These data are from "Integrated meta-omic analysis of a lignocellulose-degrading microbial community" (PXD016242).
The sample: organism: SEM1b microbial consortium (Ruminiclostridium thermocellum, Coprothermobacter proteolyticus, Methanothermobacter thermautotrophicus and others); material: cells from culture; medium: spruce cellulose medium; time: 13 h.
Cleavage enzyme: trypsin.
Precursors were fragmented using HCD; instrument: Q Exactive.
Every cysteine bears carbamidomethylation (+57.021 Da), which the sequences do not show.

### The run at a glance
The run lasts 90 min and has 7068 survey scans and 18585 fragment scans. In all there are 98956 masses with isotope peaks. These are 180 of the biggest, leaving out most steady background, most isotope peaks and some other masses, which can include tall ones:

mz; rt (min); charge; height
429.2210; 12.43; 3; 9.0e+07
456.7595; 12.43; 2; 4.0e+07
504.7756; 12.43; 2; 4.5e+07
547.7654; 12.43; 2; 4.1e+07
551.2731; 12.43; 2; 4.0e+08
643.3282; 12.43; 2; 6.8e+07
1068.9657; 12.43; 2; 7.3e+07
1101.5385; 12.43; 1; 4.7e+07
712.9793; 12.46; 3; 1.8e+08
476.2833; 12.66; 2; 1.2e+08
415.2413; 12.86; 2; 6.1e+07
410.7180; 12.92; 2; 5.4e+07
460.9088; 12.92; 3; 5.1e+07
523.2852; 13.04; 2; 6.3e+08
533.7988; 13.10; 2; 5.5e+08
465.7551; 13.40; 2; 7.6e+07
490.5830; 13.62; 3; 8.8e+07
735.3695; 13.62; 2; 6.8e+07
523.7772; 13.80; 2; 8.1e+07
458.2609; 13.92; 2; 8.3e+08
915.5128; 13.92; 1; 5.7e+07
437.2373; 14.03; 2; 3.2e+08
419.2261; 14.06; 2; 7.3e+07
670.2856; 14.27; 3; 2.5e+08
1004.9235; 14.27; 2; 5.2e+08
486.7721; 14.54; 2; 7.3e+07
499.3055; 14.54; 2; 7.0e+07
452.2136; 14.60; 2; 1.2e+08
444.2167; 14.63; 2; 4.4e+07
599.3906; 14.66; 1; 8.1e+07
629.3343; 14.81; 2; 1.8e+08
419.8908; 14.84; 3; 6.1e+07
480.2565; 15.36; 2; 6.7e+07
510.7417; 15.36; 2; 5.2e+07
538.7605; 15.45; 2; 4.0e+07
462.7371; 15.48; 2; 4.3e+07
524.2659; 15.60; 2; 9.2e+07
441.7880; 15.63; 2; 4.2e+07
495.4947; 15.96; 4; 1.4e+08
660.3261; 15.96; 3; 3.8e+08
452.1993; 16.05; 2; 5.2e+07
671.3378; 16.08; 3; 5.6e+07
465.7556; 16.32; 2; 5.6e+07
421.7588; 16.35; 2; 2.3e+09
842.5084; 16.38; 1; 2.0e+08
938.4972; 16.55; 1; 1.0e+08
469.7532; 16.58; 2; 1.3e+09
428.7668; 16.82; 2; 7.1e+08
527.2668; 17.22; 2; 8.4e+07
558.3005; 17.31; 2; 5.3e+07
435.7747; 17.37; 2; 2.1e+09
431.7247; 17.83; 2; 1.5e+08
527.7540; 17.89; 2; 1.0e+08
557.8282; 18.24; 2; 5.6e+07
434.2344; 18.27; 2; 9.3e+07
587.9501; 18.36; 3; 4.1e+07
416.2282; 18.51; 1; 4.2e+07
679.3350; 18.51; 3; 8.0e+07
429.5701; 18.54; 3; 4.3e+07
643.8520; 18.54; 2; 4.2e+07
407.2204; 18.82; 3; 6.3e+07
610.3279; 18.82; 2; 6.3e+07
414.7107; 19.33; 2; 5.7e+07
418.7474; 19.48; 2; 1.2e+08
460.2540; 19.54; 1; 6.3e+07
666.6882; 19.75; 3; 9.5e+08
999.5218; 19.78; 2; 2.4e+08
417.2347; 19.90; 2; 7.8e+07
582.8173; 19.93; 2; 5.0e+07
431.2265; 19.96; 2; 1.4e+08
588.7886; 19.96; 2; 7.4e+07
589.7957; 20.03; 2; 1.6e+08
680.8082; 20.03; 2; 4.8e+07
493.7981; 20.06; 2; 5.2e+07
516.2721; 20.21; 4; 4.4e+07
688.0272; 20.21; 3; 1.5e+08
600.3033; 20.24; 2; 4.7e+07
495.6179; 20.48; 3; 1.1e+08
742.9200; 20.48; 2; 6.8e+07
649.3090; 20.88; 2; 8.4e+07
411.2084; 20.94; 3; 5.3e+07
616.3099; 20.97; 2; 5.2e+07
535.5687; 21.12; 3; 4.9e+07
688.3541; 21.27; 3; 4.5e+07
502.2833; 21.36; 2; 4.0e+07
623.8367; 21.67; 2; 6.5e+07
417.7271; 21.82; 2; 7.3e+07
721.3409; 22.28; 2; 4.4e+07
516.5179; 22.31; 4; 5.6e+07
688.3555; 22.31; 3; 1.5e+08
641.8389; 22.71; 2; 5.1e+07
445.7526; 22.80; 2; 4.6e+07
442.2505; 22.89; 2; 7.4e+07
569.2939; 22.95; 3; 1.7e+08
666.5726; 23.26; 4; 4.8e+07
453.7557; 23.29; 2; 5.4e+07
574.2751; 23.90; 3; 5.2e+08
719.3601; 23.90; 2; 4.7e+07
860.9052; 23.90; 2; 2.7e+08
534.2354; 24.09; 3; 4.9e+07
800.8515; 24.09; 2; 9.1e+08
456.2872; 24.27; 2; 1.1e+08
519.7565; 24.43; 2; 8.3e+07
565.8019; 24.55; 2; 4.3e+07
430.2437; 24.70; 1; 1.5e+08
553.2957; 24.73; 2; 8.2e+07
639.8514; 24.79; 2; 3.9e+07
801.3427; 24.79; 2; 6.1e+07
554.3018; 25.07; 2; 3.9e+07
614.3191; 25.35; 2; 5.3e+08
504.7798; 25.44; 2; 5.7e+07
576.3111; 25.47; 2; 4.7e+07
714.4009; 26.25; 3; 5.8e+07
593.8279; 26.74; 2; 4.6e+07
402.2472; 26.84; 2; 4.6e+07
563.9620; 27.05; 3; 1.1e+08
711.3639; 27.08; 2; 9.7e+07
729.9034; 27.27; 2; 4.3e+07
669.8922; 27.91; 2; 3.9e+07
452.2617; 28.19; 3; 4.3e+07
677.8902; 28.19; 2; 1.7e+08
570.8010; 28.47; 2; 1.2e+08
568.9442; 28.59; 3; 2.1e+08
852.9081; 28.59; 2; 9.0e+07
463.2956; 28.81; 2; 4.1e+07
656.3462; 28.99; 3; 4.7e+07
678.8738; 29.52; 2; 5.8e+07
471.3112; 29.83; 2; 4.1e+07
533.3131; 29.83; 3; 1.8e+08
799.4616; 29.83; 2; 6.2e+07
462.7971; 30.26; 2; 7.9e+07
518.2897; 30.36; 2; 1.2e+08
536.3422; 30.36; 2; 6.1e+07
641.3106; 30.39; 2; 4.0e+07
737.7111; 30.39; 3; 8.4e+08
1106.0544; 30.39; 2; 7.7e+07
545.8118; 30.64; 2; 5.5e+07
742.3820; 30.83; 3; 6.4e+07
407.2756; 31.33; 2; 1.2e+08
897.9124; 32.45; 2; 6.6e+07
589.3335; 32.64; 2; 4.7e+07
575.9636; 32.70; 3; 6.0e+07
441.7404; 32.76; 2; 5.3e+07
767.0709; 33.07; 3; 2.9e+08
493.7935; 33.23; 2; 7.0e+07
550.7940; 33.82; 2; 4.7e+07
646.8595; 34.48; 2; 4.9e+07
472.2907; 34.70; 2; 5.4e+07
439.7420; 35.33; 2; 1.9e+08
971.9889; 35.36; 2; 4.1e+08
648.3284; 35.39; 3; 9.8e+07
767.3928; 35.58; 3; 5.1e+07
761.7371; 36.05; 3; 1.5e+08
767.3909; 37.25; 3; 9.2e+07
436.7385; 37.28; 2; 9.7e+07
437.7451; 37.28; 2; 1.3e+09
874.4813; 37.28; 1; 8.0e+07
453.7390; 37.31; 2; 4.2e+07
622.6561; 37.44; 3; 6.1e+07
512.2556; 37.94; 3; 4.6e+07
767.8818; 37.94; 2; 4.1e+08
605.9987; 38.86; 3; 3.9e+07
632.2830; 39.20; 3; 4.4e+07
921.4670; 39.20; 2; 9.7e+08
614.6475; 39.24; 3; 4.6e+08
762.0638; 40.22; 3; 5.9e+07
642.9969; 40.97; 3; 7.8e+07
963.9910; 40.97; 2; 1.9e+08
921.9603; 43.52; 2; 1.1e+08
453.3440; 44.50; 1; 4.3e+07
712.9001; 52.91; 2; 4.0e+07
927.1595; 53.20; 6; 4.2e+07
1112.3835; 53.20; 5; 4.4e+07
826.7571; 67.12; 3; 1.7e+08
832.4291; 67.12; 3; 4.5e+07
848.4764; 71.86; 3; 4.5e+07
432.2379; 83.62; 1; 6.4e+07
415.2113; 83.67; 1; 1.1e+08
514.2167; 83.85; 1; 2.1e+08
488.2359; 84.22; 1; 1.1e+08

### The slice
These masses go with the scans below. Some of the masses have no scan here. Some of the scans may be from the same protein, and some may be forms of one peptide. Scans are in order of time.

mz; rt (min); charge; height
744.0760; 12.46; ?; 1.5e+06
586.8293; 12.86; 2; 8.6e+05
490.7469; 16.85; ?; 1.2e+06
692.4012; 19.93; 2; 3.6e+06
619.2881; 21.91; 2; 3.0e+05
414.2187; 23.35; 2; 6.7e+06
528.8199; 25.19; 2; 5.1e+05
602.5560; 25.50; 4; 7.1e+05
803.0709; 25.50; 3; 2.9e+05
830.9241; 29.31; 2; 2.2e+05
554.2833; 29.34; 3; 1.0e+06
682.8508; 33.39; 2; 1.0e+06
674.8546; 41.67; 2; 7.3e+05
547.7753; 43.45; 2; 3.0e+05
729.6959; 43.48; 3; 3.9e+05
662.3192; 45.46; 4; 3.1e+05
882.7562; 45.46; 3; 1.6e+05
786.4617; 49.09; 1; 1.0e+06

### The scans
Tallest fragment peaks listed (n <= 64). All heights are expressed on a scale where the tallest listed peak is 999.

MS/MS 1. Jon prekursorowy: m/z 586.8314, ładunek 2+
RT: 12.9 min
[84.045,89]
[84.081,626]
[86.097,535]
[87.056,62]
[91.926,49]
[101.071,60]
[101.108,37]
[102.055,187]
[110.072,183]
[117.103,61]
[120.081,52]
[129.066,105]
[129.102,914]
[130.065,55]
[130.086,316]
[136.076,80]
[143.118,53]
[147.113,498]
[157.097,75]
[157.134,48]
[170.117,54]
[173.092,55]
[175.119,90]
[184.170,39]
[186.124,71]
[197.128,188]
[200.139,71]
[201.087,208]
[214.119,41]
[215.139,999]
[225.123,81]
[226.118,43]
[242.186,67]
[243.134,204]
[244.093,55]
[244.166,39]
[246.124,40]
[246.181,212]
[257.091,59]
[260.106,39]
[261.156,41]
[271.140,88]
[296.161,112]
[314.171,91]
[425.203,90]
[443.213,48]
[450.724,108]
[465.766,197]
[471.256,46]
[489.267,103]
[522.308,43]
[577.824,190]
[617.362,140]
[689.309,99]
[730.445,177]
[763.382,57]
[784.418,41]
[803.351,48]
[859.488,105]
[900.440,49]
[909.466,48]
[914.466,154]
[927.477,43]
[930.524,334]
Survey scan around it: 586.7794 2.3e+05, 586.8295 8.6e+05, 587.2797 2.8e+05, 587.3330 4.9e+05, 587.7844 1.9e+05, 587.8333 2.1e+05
Likeliest peptide: EIAELKNEVK (almost certain)
Marked peaks: 215.14 -> a2, 129.10 -> y1-18, 84.08 -> imm(K-17), 86.10 -> imm(L/I), 147.11 -> y1, 930.52 -> y8, 130.09 -> y1-17, 246.18 -> y2, 201.09 -> int. AE, 243.13 -> b2, 465.77 -> y8^2, 577.82 -> p-18^2, 102.06 -> a1, 730.45 -> y6, 617.36 -> y5, 296.16 -> b3-18, 859.49 -> y7, 489.27 -> y4, 314.17 -> b3, 425.20 -> b4-18, 84.05 -> imm(E-18), 225.12 -> b2-18, 242.19 -> int. LK, 87.06 -> imm(N), 244.09 -> int. NE, 173.09 -> int. AE-28, 909.47 -> b8-18, 443.21 -> b4, 471.26 -> y4-18, 927.48 -> b8, 522.31 -> y9^2, 101.11 -> imm(K)

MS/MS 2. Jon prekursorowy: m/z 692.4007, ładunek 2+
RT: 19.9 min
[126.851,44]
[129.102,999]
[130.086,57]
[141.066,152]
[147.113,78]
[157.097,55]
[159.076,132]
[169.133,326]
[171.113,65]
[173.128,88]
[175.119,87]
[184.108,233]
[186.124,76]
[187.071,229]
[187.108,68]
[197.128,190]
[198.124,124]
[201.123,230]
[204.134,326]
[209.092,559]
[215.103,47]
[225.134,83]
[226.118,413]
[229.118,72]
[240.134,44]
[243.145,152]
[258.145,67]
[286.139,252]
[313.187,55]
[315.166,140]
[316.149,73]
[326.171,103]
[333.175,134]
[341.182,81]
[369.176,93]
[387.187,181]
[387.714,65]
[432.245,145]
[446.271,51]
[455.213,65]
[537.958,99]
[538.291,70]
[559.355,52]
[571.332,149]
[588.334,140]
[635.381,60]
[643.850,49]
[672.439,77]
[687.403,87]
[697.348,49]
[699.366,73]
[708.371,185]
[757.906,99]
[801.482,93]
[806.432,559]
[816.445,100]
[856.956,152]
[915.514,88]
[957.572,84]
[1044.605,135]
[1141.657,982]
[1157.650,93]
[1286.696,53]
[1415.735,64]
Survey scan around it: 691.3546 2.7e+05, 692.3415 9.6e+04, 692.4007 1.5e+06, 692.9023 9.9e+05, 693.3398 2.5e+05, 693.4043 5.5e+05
Likeliest peptide: NKPSGVEIILTGR (almost certain)
Marked peaks: 1141.66 -> y11, 226.12 -> b2-17, 286.14 -> int. GVE, 243.15 -> b2, 571.33 -> y11^2, 1044.61 -> y10, 801.48 -> y7, 175.12 -> y1, 957.57 -> y9, 225.13 -> b2-18, 341.18 -> int. PSGV, 672.44 -> y6, 635.38 -> y12^2, 313.19 -> int. KPS, 559.36 -> y5, 446.27 -> y4

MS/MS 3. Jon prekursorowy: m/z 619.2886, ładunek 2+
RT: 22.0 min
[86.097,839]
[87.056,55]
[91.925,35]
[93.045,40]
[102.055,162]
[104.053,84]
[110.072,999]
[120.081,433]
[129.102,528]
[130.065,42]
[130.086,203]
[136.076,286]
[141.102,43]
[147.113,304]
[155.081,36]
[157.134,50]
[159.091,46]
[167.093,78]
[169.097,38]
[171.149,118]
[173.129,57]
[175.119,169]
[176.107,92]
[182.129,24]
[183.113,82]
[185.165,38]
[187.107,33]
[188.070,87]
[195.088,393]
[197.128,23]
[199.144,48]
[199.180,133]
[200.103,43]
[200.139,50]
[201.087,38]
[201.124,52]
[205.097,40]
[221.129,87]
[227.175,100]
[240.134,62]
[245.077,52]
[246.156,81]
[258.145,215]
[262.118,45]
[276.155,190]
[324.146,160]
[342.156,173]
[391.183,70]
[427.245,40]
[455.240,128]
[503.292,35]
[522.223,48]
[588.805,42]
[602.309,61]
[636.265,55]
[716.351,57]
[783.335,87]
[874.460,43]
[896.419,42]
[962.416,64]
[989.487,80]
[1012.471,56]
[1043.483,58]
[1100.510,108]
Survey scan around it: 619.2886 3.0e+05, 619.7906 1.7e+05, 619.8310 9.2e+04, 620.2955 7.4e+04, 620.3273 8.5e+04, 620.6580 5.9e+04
Likeliest peptide: HGFIFNMDEK (almost certain)
Marked peaks: 110.07 -> imm(H), 86.10 -> imm(L/I), 129.10 -> y1-18, 120.08 -> imm(F), 195.09 -> b2, 147.11 -> y1, 258.15 -> y2-18, 130.09 -> y1-17, 276.16 -> y2, 342.16 -> b3, 102.06 -> imm(E), 324.15 -> b3-18, 455.24 -> b4, 1100.51 -> y9, 783.34 -> y6, 104.05 -> imm(M), 167.09 -> a2, 391.18 -> y3, 962.42 -> b8, 602.31 -> b5, 1043.48 -> y8, 716.35 -> b6, 636.27 -> y5, 87.06 -> imm(N), 245.08 -> int. DE, 522.22 -> y4, 262.12 -> int. FN, 896.42 -> y7, 427.25 -> a4, 205.10 -> int. GF

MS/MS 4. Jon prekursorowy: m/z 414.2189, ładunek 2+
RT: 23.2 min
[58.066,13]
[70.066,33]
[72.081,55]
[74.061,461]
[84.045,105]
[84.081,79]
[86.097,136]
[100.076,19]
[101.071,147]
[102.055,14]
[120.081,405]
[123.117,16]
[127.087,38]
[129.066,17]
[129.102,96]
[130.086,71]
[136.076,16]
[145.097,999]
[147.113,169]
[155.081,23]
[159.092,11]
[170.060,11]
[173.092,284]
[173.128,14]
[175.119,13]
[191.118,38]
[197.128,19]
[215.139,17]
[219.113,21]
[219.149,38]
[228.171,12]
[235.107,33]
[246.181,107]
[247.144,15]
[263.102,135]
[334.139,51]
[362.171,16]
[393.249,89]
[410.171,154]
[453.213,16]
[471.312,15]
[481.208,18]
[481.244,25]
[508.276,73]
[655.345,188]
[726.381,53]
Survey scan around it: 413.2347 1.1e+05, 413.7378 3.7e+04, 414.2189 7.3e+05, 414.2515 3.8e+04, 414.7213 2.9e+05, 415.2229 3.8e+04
Likeliest peptide: TAFDFVK (almost certain)
Marked peaks: 145.10 -> a2, 74.06 -> a1, 120.08 -> imm(F), 173.09 -> b2, 655.35 -> y5, 147.11 -> y1, 410.17 -> int. FDF, 263.10 -> int. FD, 246.18 -> y2, 129.10 -> y1-18, 393.25 -> y3, 84.08 -> imm(K-17), 508.28 -> y4, 130.09 -> y1-17, 72.08 -> imm(V), 726.38 -> y6, 334.14 -> int. AFD, 191.12 -> int. AF-28, 219.15 -> int. FV-28, 235.11 -> int. FD-28, 155.08 -> b2-18, 219.11 -> int. AF, 481.21 -> int. AFDF, 362.17 -> int. DFV, 247.14 -> int. FV, 228.17 -> y2-18

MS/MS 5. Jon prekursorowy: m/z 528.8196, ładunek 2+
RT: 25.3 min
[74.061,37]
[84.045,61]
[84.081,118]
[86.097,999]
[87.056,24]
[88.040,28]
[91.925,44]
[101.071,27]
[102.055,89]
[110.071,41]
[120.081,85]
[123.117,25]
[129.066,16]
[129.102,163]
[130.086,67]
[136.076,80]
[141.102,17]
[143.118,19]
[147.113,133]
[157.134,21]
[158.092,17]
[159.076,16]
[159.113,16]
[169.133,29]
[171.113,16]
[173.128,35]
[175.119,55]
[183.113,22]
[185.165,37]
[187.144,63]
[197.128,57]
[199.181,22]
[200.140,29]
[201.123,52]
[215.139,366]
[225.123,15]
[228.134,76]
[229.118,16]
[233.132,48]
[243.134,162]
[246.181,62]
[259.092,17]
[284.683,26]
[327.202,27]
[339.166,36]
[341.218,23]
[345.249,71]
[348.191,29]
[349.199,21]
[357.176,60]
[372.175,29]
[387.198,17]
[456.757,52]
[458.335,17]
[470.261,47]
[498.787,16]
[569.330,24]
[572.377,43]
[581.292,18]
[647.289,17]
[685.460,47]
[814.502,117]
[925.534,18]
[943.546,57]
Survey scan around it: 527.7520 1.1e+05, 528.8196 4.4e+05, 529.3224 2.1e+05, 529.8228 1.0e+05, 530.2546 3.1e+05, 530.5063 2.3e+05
Likeliest peptide: LEEINIVVK (almost certain)
Marked peaks: 86.10 -> imm(L/I), 215.14 -> a2, 129.10 -> y1-18, 243.13 -> b2, 147.11 -> y1, 84.08 -> imm(K-17), 814.50 -> y7, 102.06 -> imm(E), 228.13 -> int. IN, 345.25 -> y3, 130.09 -> y1-17, 246.18 -> y2, 84.05 -> imm(E-18), 357.18 -> int. EIN, 943.55 -> y8, 685.46 -> y6, 470.26 -> int. EINI, 572.38 -> y5, 339.17 -> int. EIN-18, 200.14 -> int. IN-28, 372.18 -> b3, 327.20 -> int. NIV, 87.06 -> imm(N), 341.22 -> int. INI, 925.53 -> y8-18, 581.29 -> b5-18, 259.09 -> int. EE, 458.34 -> y4, 225.12 -> b2-18

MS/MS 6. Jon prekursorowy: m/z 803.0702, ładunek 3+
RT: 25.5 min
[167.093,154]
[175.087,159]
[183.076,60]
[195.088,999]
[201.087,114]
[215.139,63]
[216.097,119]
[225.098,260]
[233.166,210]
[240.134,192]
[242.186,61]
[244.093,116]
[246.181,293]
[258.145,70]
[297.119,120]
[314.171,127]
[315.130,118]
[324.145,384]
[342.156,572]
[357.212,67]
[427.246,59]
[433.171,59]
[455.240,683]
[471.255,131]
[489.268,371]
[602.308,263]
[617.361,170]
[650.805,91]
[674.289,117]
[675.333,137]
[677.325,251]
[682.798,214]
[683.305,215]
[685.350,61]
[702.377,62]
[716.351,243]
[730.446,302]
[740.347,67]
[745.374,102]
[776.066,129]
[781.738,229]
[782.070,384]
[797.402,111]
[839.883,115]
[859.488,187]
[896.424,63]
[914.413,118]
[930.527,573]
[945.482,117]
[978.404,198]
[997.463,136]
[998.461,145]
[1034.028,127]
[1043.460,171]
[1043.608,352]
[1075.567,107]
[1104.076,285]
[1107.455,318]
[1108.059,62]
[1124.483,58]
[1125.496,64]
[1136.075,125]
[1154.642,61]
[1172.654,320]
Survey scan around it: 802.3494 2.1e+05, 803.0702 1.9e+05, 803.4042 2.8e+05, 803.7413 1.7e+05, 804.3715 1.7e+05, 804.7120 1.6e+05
Against scan 3, this peptide measures about 1169.63 Da heavier. The peaks in common include scan 3's b2, b3, b4, b5 and b6.
Likeliest peptide: HGFIFNM[+15.9949]DEKEIAELKNEVK (almost certain)
Marked peaks: 195.09 -> b2, 455.24 -> b4, 930.53 -> y8, 342.16 -> b3, 782.07 -> p-64^3+i, 324.15 -> b3-18, 489.27 -> y4, 1043.61 -> y9, 1172.65 -> y10, 1107.46 -> b9, 730.45 -> y6, 246.18 -> y2, 602.31 -> b5, 716.35 -> b6, 781.74 -> p-64^3, 683.31 -> b11^2+i, 682.80 -> b11^2, 240.13 -> int. EK-18, 859.49 -> y7, 1043.46 -> b9-64, 617.36 -> y5, 167.09 -> a2, 471.26 -> y4-18, 314.17 -> int. EIA, 216.10 -> int. NE-28, 914.41 -> b8-64, 674.29 -> b11-17^2, 244.09 -> int. NE, 201.09 -> int. AE, 797.40 -> p-17^3, 258.15 -> int. EK, 357.21 -> y3-18, 242.19 -> int. LK, 1154.64 -> y10-18, 183.08 -> int. AE-18, 427.25 -> a4

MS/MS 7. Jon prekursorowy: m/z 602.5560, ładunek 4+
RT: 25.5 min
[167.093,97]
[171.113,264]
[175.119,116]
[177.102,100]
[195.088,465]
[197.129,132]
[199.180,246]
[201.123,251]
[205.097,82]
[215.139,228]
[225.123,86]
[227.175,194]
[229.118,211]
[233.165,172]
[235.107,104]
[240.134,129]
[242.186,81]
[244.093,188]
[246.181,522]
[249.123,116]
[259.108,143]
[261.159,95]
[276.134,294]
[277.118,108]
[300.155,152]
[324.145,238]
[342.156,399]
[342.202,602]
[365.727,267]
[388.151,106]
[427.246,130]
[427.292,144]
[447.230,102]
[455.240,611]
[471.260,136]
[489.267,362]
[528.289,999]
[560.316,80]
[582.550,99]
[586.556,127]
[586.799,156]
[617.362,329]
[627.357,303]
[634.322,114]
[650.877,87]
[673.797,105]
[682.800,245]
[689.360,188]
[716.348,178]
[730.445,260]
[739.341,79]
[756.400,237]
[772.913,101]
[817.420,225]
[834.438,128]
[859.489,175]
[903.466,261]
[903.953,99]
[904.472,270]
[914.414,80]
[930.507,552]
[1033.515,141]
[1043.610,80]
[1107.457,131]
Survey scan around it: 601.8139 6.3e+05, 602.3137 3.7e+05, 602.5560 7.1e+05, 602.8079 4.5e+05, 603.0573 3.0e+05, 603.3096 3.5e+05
Same neutral mass as scan 6, at another charge and at about the same time. Recurring here: that scan's b9, b11^2, y2, y4, y5, y6, y7 and y9.
Likeliest peptide: HGFIFNM[+15.9949]DEKEIAELKNEVK (almost certain)
Marked peaks: 455.24 -> b4, 246.18 -> y2, 195.09 -> b2, 342.16 -> b3, 489.27 -> y4, 617.36 -> y5, 365.73 -> y6^2, 730.45 -> y6, 201.12 -> int. EV-28, 682.80 -> b11^2, 324.15 -> b3-18, 229.12 -> int. EV, 244.09 -> int. NE, 689.36 -> y17^3, 716.35 -> b6, 859.49 -> y7, 233.17 -> int. FI-28, 471.26 -> y4-18, 1107.46 -> b9, 427.25 -> a4, 586.56 -> p-64^4, 673.80 -> b11-18^2, 772.91 -> y13^2, 177.10 -> int. GF-28, 167.09 -> a2, 261.16 -> int. FI, 650.88 -> y11^2, 205.10 -> int. GF, 242.19 -> int. LK, 1043.61 -> y9, 914.41 -> b8-64, 739.34 -> b12^2

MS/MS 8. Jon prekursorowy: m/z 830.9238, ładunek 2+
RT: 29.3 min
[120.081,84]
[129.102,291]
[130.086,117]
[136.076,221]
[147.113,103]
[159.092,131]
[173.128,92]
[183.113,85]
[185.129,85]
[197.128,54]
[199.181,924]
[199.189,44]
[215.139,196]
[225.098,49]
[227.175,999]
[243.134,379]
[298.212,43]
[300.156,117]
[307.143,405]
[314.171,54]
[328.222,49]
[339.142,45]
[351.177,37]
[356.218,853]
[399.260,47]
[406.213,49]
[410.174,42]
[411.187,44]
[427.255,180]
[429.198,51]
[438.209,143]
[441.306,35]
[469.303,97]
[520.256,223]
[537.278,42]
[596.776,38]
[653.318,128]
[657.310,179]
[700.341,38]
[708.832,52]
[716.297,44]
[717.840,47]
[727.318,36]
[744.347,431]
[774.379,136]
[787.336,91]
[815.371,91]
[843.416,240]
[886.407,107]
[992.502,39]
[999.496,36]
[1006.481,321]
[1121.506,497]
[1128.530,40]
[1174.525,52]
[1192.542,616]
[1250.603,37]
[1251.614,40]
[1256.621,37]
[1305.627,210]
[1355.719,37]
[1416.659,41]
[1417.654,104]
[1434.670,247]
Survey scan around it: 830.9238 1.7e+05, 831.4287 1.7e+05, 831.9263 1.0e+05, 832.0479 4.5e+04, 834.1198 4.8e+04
Likeliest peptide: ILELADYVSHNVCK (almost certain)
Marked peaks: 227.18 -> b2, 199.18 -> a2, 356.22 -> b3, 1192.54 -> y10, 1121.51 -> y9, 744.35 -> y6, 307.14 -> y2, 243.13 -> int. LE, 1006.48 -> y8, 129.10 -> y1-18, 1434.67 -> y12, 843.42 -> y7, 520.26 -> y4, 136.08 -> imm(Y), 1305.63 -> y11, 215.14 -> int. LE-28, 427.26 -> int. LELA, 657.31 -> y5, 438.21 -> int. VSHN, 774.38 -> y13^2, 653.32 -> y11^2, 300.16 -> int. LAD, 130.09 -> y1-17, 1417.65 -> y12-17, 147.11 -> y1, 469.30 -> b4, 185.13 -> int. LA, 314.17 -> int. ELA, 708.83 -> y12-18^2, 1174.53 -> y10-18, 429.20 -> int. ELAD, 406.21 -> y3, 328.22 -> a3, 225.10 -> int. SH, 717.84 -> y12^2, 339.14 -> int. SHN, 1416.66 -> y12-18, 596.78 -> y10^2, 351.18 -> int. HNV, 727.32 -> y6-17, 441.31 -> a4

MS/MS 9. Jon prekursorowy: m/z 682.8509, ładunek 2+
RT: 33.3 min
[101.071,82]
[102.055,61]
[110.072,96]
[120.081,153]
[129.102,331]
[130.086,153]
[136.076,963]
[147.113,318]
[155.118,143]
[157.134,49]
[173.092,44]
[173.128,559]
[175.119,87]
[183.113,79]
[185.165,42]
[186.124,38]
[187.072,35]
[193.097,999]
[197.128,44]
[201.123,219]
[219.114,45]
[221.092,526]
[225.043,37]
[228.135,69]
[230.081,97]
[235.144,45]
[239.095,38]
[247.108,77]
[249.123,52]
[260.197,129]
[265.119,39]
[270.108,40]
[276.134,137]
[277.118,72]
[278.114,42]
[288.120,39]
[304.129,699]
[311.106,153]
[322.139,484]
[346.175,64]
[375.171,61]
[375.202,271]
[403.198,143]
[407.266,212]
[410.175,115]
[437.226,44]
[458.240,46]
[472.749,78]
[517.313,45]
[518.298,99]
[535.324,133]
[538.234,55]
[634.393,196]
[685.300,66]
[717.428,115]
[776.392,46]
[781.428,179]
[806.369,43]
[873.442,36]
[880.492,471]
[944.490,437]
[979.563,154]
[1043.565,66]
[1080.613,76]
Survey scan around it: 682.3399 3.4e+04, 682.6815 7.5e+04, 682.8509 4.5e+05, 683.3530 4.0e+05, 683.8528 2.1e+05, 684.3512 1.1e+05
Likeliest peptide: GYTVYM[+15.9949]VQFLK (almost certain)
Marked peaks: 193.10 -> a2, 136.08 -> imm(Y), 304.13 -> b3-18, 173.13 -> int. TV-28, 221.09 -> b2, 322.14 -> b3, 880.49 -> y7-64, 944.49 -> y7, 129.10 -> y1-18, 147.11 -> y1, 375.20 -> int. VQF, 201.12 -> int. TV, 407.27 -> y3, 634.39 -> y5, 781.43 -> y6, 979.56 -> y8-64, 120.08 -> imm(F), 130.09 -> y1-17, 311.11 -> int. YM[+15.9949], 403.20 -> b4-18, 276.13 -> int. QF, 535.32 -> y4, 260.20 -> y2, 717.43 -> y6-64, 410.18 -> int. VYM[+15.9949], 518.30 -> y4-17, 101.07 -> imm(Q), 183.11 -> int. TV-18, 472.75 -> y7^2, 247.11 -> int. YT-18, 1080.61 -> y9-64, 228.14 -> int. VQ, 1043.57 -> y8, 375.17 -> int. M[+15.9949]VQ, 538.23 -> int. YM[+15.9949]VQ, 517.31 -> y4-18, 265.12 -> int. YT

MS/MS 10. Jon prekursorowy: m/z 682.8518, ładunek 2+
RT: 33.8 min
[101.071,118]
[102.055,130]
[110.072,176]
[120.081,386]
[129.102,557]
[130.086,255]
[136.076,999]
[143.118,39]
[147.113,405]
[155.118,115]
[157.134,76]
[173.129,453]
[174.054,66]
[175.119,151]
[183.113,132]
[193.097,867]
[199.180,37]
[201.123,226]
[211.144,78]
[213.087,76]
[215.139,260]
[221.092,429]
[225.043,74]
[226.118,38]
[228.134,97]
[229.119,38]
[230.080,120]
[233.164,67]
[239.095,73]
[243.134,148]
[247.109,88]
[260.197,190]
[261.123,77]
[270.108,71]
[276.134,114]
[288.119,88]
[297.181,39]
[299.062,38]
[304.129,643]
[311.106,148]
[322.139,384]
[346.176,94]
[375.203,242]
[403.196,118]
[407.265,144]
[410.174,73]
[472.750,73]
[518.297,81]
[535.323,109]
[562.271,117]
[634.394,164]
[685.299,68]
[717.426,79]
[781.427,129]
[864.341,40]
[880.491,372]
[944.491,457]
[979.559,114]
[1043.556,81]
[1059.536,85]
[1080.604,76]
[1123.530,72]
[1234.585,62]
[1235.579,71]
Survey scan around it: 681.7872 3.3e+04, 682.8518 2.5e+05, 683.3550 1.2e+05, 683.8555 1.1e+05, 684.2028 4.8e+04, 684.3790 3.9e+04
Same precursor as scan 9 and at about the same time. Shared peaks include that scan's y2, y3, y4, y5, y6, y7, y7^2 and y8.
Likeliest peptide: GYTVYM[+15.9949]VQFLK (almost certain)
Marked peaks: 136.08 -> imm(Y), 193.10 -> a2, 304.13 -> b3-18, 129.10 -> y1-18, 944.49 -> y7, 173.13 -> int. TV-28, 221.09 -> b2, 147.11 -> y1, 120.08 -> imm(F), 322.14 -> b3, 880.49 -> y7-64, 130.09 -> y1-17, 375.20 -> int. VQF, 201.12 -> int. TV, 260.20 -> y2, 634.39 -> y5, 311.11 -> int. YM[+15.9949], 407.27 -> y3, 183.11 -> int. TV-18, 781.43 -> y6, 101.07 -> imm(Q), 403.20 -> b4-18, 276.13 -> int. QF, 979.56 -> y8-64, 535.32 -> y4, 228.13 -> int. VQ, 247.11 -> int. M[+15.9949]V, 518.30 -> y4-17, 1043.56 -> y8, 717.43 -> y6-64, 1080.60 -> y9-64, 472.75 -> y7^2, 410.17 -> int. VYM[+15.9949]

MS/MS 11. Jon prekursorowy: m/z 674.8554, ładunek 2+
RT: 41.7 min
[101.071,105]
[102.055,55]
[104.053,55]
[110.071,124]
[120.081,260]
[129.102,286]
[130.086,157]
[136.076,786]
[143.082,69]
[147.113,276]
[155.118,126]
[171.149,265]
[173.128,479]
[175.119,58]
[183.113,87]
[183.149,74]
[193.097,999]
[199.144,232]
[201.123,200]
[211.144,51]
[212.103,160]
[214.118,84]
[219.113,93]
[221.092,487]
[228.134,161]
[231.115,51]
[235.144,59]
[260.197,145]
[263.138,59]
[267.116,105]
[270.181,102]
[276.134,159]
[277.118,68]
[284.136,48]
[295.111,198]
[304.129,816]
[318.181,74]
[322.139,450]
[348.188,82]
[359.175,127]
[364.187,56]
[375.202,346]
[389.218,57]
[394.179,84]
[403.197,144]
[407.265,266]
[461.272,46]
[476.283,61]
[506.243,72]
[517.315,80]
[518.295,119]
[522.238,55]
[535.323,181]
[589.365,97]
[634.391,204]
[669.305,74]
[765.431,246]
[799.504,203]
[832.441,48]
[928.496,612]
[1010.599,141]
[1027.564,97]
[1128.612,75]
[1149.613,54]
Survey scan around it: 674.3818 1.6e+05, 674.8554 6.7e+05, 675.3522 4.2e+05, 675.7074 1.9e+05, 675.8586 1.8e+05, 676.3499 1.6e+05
Relative to scan 9, the neutral mass is about 15.99 Da lighter. Recurring here: scan 9's b2, b3, y1, y2, y3, y4 and y5. Shifted by that mass: scan 9's y6 to 765.43, y7 to 928.50, y8 to 1027.56.
Likeliest peptide: GYTVYMVQFLK (almost certain)
Marked peaks: 193.10 -> a2, 304.13 -> b3-18, 136.08 -> imm(Y), 928.50 -> y7, 221.09 -> b2, 173.13 -> int. TV-28, 322.14 -> b3, 375.20 -> int. VQF, 129.10 -> y1-18, 147.11 -> y1, 407.27 -> y3, 120.08 -> imm(F), 765.43 -> y6, 634.39 -> y5, 201.12 -> int. TV, 295.11 -> int. YM, 535.32 -> y4, 228.13 -> int. VQ, 276.13 -> int. QF, 130.09 -> y1-17, 260.20 -> y2, 403.20 -> b4-18, 359.18 -> int. MVQ, 518.30 -> y4-17, 267.12 -> int. YM-28, 101.07 -> imm(Q), 1027.56 -> y8, 183.11 -> int. TV-18, 394.18 -> int. VYM, 517.32 -> y4-18, 1128.61 -> y9, 506.24 -> int. MVQF, 263.14 -> int. VY, 235.14 -> int. VY-28, 389.22 -> int. QFL, 364.19 -> int. YTV, 522.24 -> int. YMVQ, 104.05 -> imm(M), 231.12 -> int. MV

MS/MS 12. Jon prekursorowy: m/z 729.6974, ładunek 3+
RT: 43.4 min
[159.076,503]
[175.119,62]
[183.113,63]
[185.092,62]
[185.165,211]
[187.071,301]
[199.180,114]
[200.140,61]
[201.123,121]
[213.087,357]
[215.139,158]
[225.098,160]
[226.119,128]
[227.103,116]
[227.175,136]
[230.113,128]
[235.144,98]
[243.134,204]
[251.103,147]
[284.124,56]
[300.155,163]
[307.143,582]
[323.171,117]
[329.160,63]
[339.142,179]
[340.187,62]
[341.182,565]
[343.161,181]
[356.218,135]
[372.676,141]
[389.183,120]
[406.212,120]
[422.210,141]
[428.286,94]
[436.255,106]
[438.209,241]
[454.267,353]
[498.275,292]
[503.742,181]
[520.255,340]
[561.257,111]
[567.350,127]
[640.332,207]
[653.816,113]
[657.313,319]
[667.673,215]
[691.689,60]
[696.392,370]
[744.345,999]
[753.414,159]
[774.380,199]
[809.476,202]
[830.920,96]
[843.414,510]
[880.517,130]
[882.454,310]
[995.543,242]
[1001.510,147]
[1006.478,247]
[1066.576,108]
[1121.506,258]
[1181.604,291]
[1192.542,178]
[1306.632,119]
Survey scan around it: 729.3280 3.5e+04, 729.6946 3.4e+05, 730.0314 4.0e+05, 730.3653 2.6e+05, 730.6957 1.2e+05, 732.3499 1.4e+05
Relative to scan 8, the neutral mass is about 526.24 Da heavier. Shared peaks include scan 8's y4, y5, y6, y7, y8, y9, y10 and y13^2. Moved by the same mass: scan 8's b2 to 753.41 (b7 here), b3 to 882.45 (b8 here), b4 to 995.54 (b9 here).
Likeliest peptide: DAPDKILELADYVSHNVCK (almost certain)
Marked peaks: 744.35 -> y6, 307.14 -> y2, 341.18 -> int. PDK, 843.41 -> y7, 159.08 -> a2, 696.39 -> int. PDKILE, 213.09 -> int. PD, 454.27 -> int. PDKI, 520.26 -> y4, 657.31 -> y5, 882.45 -> b8, 187.07 -> b2, 498.28 -> b9^2, 1181.60 -> b11, 1121.51 -> y9, 1006.48 -> y8, 995.54 -> b9, 438.21 -> int. VSHN, 667.67 -> y17^3, 640.33 -> b6, 243.13 -> int. LE, 774.38 -> y13^2, 503.74 -> y8^2, 339.14 -> int. SHN, 1192.54 -> y10, 300.16 -> int. LAD, 225.10 -> int. SH, 753.41 -> b7, 215.14 -> int. LE-28, 422.21 -> y7^2, 372.68 -> y6^2, 227.18 -> int. IL, 356.22 -> int. ILE, 567.35 -> int. PDKIL, 389.18 -> y3-17, 406.21 -> y3, 199.18 -> int. IL-28, 561.26 -> y9^2, 1066.58 -> b10, 830.92 -> y14^2, 329.16 -> y5^2, 185.09 -> int. PD-28, 284.12 -> b3

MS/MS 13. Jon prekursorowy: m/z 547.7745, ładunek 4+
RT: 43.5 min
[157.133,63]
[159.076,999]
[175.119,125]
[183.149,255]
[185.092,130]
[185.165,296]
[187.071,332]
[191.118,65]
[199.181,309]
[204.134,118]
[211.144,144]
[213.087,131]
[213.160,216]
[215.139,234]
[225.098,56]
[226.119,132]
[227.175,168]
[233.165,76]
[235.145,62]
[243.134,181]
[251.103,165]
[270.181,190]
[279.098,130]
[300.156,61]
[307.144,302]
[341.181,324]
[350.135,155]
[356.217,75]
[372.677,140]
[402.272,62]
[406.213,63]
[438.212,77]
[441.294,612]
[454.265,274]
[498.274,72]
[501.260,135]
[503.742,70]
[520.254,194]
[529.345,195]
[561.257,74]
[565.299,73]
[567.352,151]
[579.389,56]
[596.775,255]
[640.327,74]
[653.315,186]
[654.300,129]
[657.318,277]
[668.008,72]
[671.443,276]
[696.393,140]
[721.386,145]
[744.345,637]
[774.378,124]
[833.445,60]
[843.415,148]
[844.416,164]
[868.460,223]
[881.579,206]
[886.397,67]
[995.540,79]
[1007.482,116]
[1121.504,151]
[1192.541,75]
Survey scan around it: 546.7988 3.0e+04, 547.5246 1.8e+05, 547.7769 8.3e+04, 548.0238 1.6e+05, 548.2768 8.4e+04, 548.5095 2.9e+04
Likeliest peptide: DAPDKILELADYVSHNVCK at M+1 (almost certain)
Marked peaks: 159.08 -> a2, 744.35 -> y6, 187.07 -> b2, 341.18 -> int. PDK, 307.14 -> y2, 657.32 -> y5, 454.27 -> int. PDKI, 596.78 -> y10^2, 520.25 -> y4, 653.32 -> y11^2, 844.42 -> y7+i, 350.14 -> int. ADY, 567.35 -> int. PDKIL, 1121.50 -> y9, 843.42 -> y7, 696.39 -> int. PDKILE, 372.68 -> y6^2, 774.38 -> y13^2, 995.54 -> b9, 438.21 -> int. VSHN, 356.22 -> int. ILE, 1192.54 -> y10, 640.33 -> b6, 561.26 -> y9^2, 498.27 -> b9^2, 503.74 -> y8^2, 406.21 -> y3, 300.16 -> int. LAD

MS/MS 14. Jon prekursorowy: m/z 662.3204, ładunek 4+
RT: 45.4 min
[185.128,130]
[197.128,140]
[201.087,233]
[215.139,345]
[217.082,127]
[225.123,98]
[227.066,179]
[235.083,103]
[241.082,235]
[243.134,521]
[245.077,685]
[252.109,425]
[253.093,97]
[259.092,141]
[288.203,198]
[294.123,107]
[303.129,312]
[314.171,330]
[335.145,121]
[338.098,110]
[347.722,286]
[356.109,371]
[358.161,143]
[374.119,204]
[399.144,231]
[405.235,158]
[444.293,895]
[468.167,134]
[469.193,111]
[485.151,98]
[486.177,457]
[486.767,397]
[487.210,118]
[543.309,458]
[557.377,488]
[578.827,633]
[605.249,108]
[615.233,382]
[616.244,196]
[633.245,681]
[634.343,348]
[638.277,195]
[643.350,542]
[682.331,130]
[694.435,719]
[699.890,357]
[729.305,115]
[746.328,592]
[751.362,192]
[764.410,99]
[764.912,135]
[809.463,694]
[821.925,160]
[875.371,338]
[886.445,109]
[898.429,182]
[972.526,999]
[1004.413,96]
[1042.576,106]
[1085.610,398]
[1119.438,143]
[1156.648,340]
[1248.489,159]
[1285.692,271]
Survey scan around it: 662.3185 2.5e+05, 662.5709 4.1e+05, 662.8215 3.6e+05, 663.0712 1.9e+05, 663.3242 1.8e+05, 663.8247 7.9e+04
Likeliest peptide: NHM[+15.9949]SFLEEDELEALYDHIGVIR (almost certain)
Marked peaks: 972.53 -> y8, 444.29 -> y4, 694.44 -> y6, 809.46 -> y7, 245.08 -> int. ED, 633.25 -> b5, 578.83 -> y10^2, 746.33 -> b6, 643.35 -> y11^2, 243.13 -> int. LE, 557.38 -> y5, 543.31 -> y9^2, 486.18 -> b4, 252.11 -> b2, 1085.61 -> y9, 486.77 -> y8^2, 615.23 -> b5-18, 356.11 -> int. EED-18, 699.89 -> y12^2, 634.34 -> y11-18^2, 215.14 -> int. LE-28, 1156.65 -> y10, 875.37 -> b7, 314.17 -> int. LEA, 347.72 -> y6^2, 1285.69 -> y11, 241.08 -> int. EE-18, 201.09 -> int. EA, 399.14 -> b3, 374.12 -> int. EED, 288.20 -> y2, 227.07 -> int. ED-18, 821.93 -> y14^2, 1248.49 -> b10, 405.24 -> y7^2, 358.16 -> int. DEL, 1119.44 -> b9, 259.09 -> int. EE, 764.91 -> y13^2+i, 468.17 -> b4-18, 682.33 -> b6-64, 185.13 -> int. AL, 217.08 -> int. ED-28, 335.15 -> b3-64, 729.31 -> b6-17, 886.45 -> y15^2, 605.25 -> a5, 235.08 -> b2-17, 764.41 -> y13^2, 225.12 -> int. LE-18, 253.09 -> int. DH, 1004.41 -> b8

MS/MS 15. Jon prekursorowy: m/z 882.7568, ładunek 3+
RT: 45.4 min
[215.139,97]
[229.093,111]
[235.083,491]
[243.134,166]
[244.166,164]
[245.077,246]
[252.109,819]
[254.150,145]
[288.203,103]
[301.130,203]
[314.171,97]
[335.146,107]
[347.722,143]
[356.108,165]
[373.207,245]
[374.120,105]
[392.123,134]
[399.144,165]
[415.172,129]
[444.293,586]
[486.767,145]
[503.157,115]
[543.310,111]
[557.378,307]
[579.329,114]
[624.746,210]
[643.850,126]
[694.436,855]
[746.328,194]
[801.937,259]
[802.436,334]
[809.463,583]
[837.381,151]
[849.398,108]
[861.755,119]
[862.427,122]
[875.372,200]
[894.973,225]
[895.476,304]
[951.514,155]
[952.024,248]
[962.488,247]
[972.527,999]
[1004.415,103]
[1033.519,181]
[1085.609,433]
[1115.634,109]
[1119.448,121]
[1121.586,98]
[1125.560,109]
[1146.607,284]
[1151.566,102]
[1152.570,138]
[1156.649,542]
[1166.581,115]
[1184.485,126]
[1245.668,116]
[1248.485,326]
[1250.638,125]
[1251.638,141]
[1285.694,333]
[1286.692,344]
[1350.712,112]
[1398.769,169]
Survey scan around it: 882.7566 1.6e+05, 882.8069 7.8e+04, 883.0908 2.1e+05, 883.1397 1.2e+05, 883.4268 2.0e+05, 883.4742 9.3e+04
The same neutral mass as scan 14, in a different charge state and at about the same time. Shared peaks include scan 14's y6^2, y7, y8, y8^2, y9, y9^2, y10 and y11.
Likeliest peptide: NHM[+15.9949]SFLEEDELEALYDHIGVIR (almost certain)
Marked peaks: 972.53 -> y8, 694.44 -> y6, 252.11 -> b2, 444.29 -> y4, 809.46 -> y7, 1156.65 -> y10, 235.08 -> b2-17, 1085.61 -> y9, 1286.69 -> y11+i, 1285.69 -> y11, 1248.49 -> b10, 557.38 -> y5, 245.08 -> int. ED, 624.75 -> b10^2, 875.37 -> b7, 746.33 -> b6, 1398.77 -> y12, 243.13 -> int. LE, 399.14 -> b3, 356.11 -> int. EED-18, 486.77 -> y8^2, 347.72 -> y6^2, 1184.49 -> b10-64, 1119.45 -> b9, 543.31 -> y9^2, 335.15 -> b3-64, 374.12 -> int. EED, 288.20 -> y2, 1004.42 -> b8, 215.14 -> int. LE-28, 314.17 -> int. LEA

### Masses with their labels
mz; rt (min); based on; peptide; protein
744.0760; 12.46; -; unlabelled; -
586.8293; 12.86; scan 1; EIAELKNEVK; ATP:corrinoid adenosyltransferase BtuR/CobO/CobP (A3DE20)
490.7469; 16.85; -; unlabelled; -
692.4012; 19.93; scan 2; NKPSGVEIILTGR; ATP:corrinoid adenosyltransferase BtuR/CobO/CobP (A3DE20)
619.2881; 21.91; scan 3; HGFIFNMDEK; ATP:corrinoid adenosyltransferase BtuR/CobO/CobP (A3DE20)
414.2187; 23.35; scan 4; TAFDFVK; ATP:corrinoid adenosyltransferase BtuR/CobO/CobP (A3DE20)
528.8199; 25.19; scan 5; LEEINIVVK; infB
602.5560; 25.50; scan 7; HGFIFNM[+15.9949]DEKEIAELKNEVK; ATP:corrinoid adenosyltransferase BtuR/CobO/CobP (A3DE20)
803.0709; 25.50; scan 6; HGFIFNM[+15.9949]DEKEIAELKNEVK; ATP:corrinoid adenosyltransferase BtuR/CobO/CobP (A3DE20)
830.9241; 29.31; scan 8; ILELADYVSHNVCK; ATP:corrinoid adenosyltransferase BtuR/CobO/CobP (A3DE20)
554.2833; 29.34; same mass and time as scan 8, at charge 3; ILELADYVSHNVCK; ATP:corrinoid adenosyltransferase BtuR/CobO/CobP (A3DE20)
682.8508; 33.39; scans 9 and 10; GYTVYM[+15.9949]VQFLK; ATP:corrinoid adenosyltransferase BtuR/CobO/CobP (A3DE20)
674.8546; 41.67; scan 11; GYTVYMVQFLK; ATP:corrinoid adenosyltransferase BtuR/CobO/CobP (A3DE20)
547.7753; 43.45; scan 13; DAPDKILELADYVSHNVCK at M+1; ATP:corrinoid adenosyltransferase BtuR/CobO/CobP (A3DE20)
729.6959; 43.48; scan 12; DAPDKILELADYVSHNVCK; ATP:corrinoid adenosyltransferase BtuR/CobO/CobP (A3DE20)
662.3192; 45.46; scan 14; NHM[+15.9949]SFLEEDELEALYDHIGVIR; infB
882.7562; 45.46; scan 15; NHM[+15.9949]SFLEEDELEALYDHIGVIR; infB
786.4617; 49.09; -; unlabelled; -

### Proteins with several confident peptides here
- Scans 1, 2, 3, 4, 6, 7, 8, 9, 10, 11, 12 and 13: 8 peptides of ATP:corrinoid adenosyltransferase BtuR/CobO/CobP (Cthe_0965, A3DE20, Acetivibrio thermocellus). These scans cover residues 31-41, 67-93 and 129-160 of its 176 residues.
- Scans 5, 14 and 15: 2 peptides of Translation initiation factor IF-2 (infB, A3DE44, Acetivibrio thermocellus). These scans cover residues 24-54 of its 1035 residues.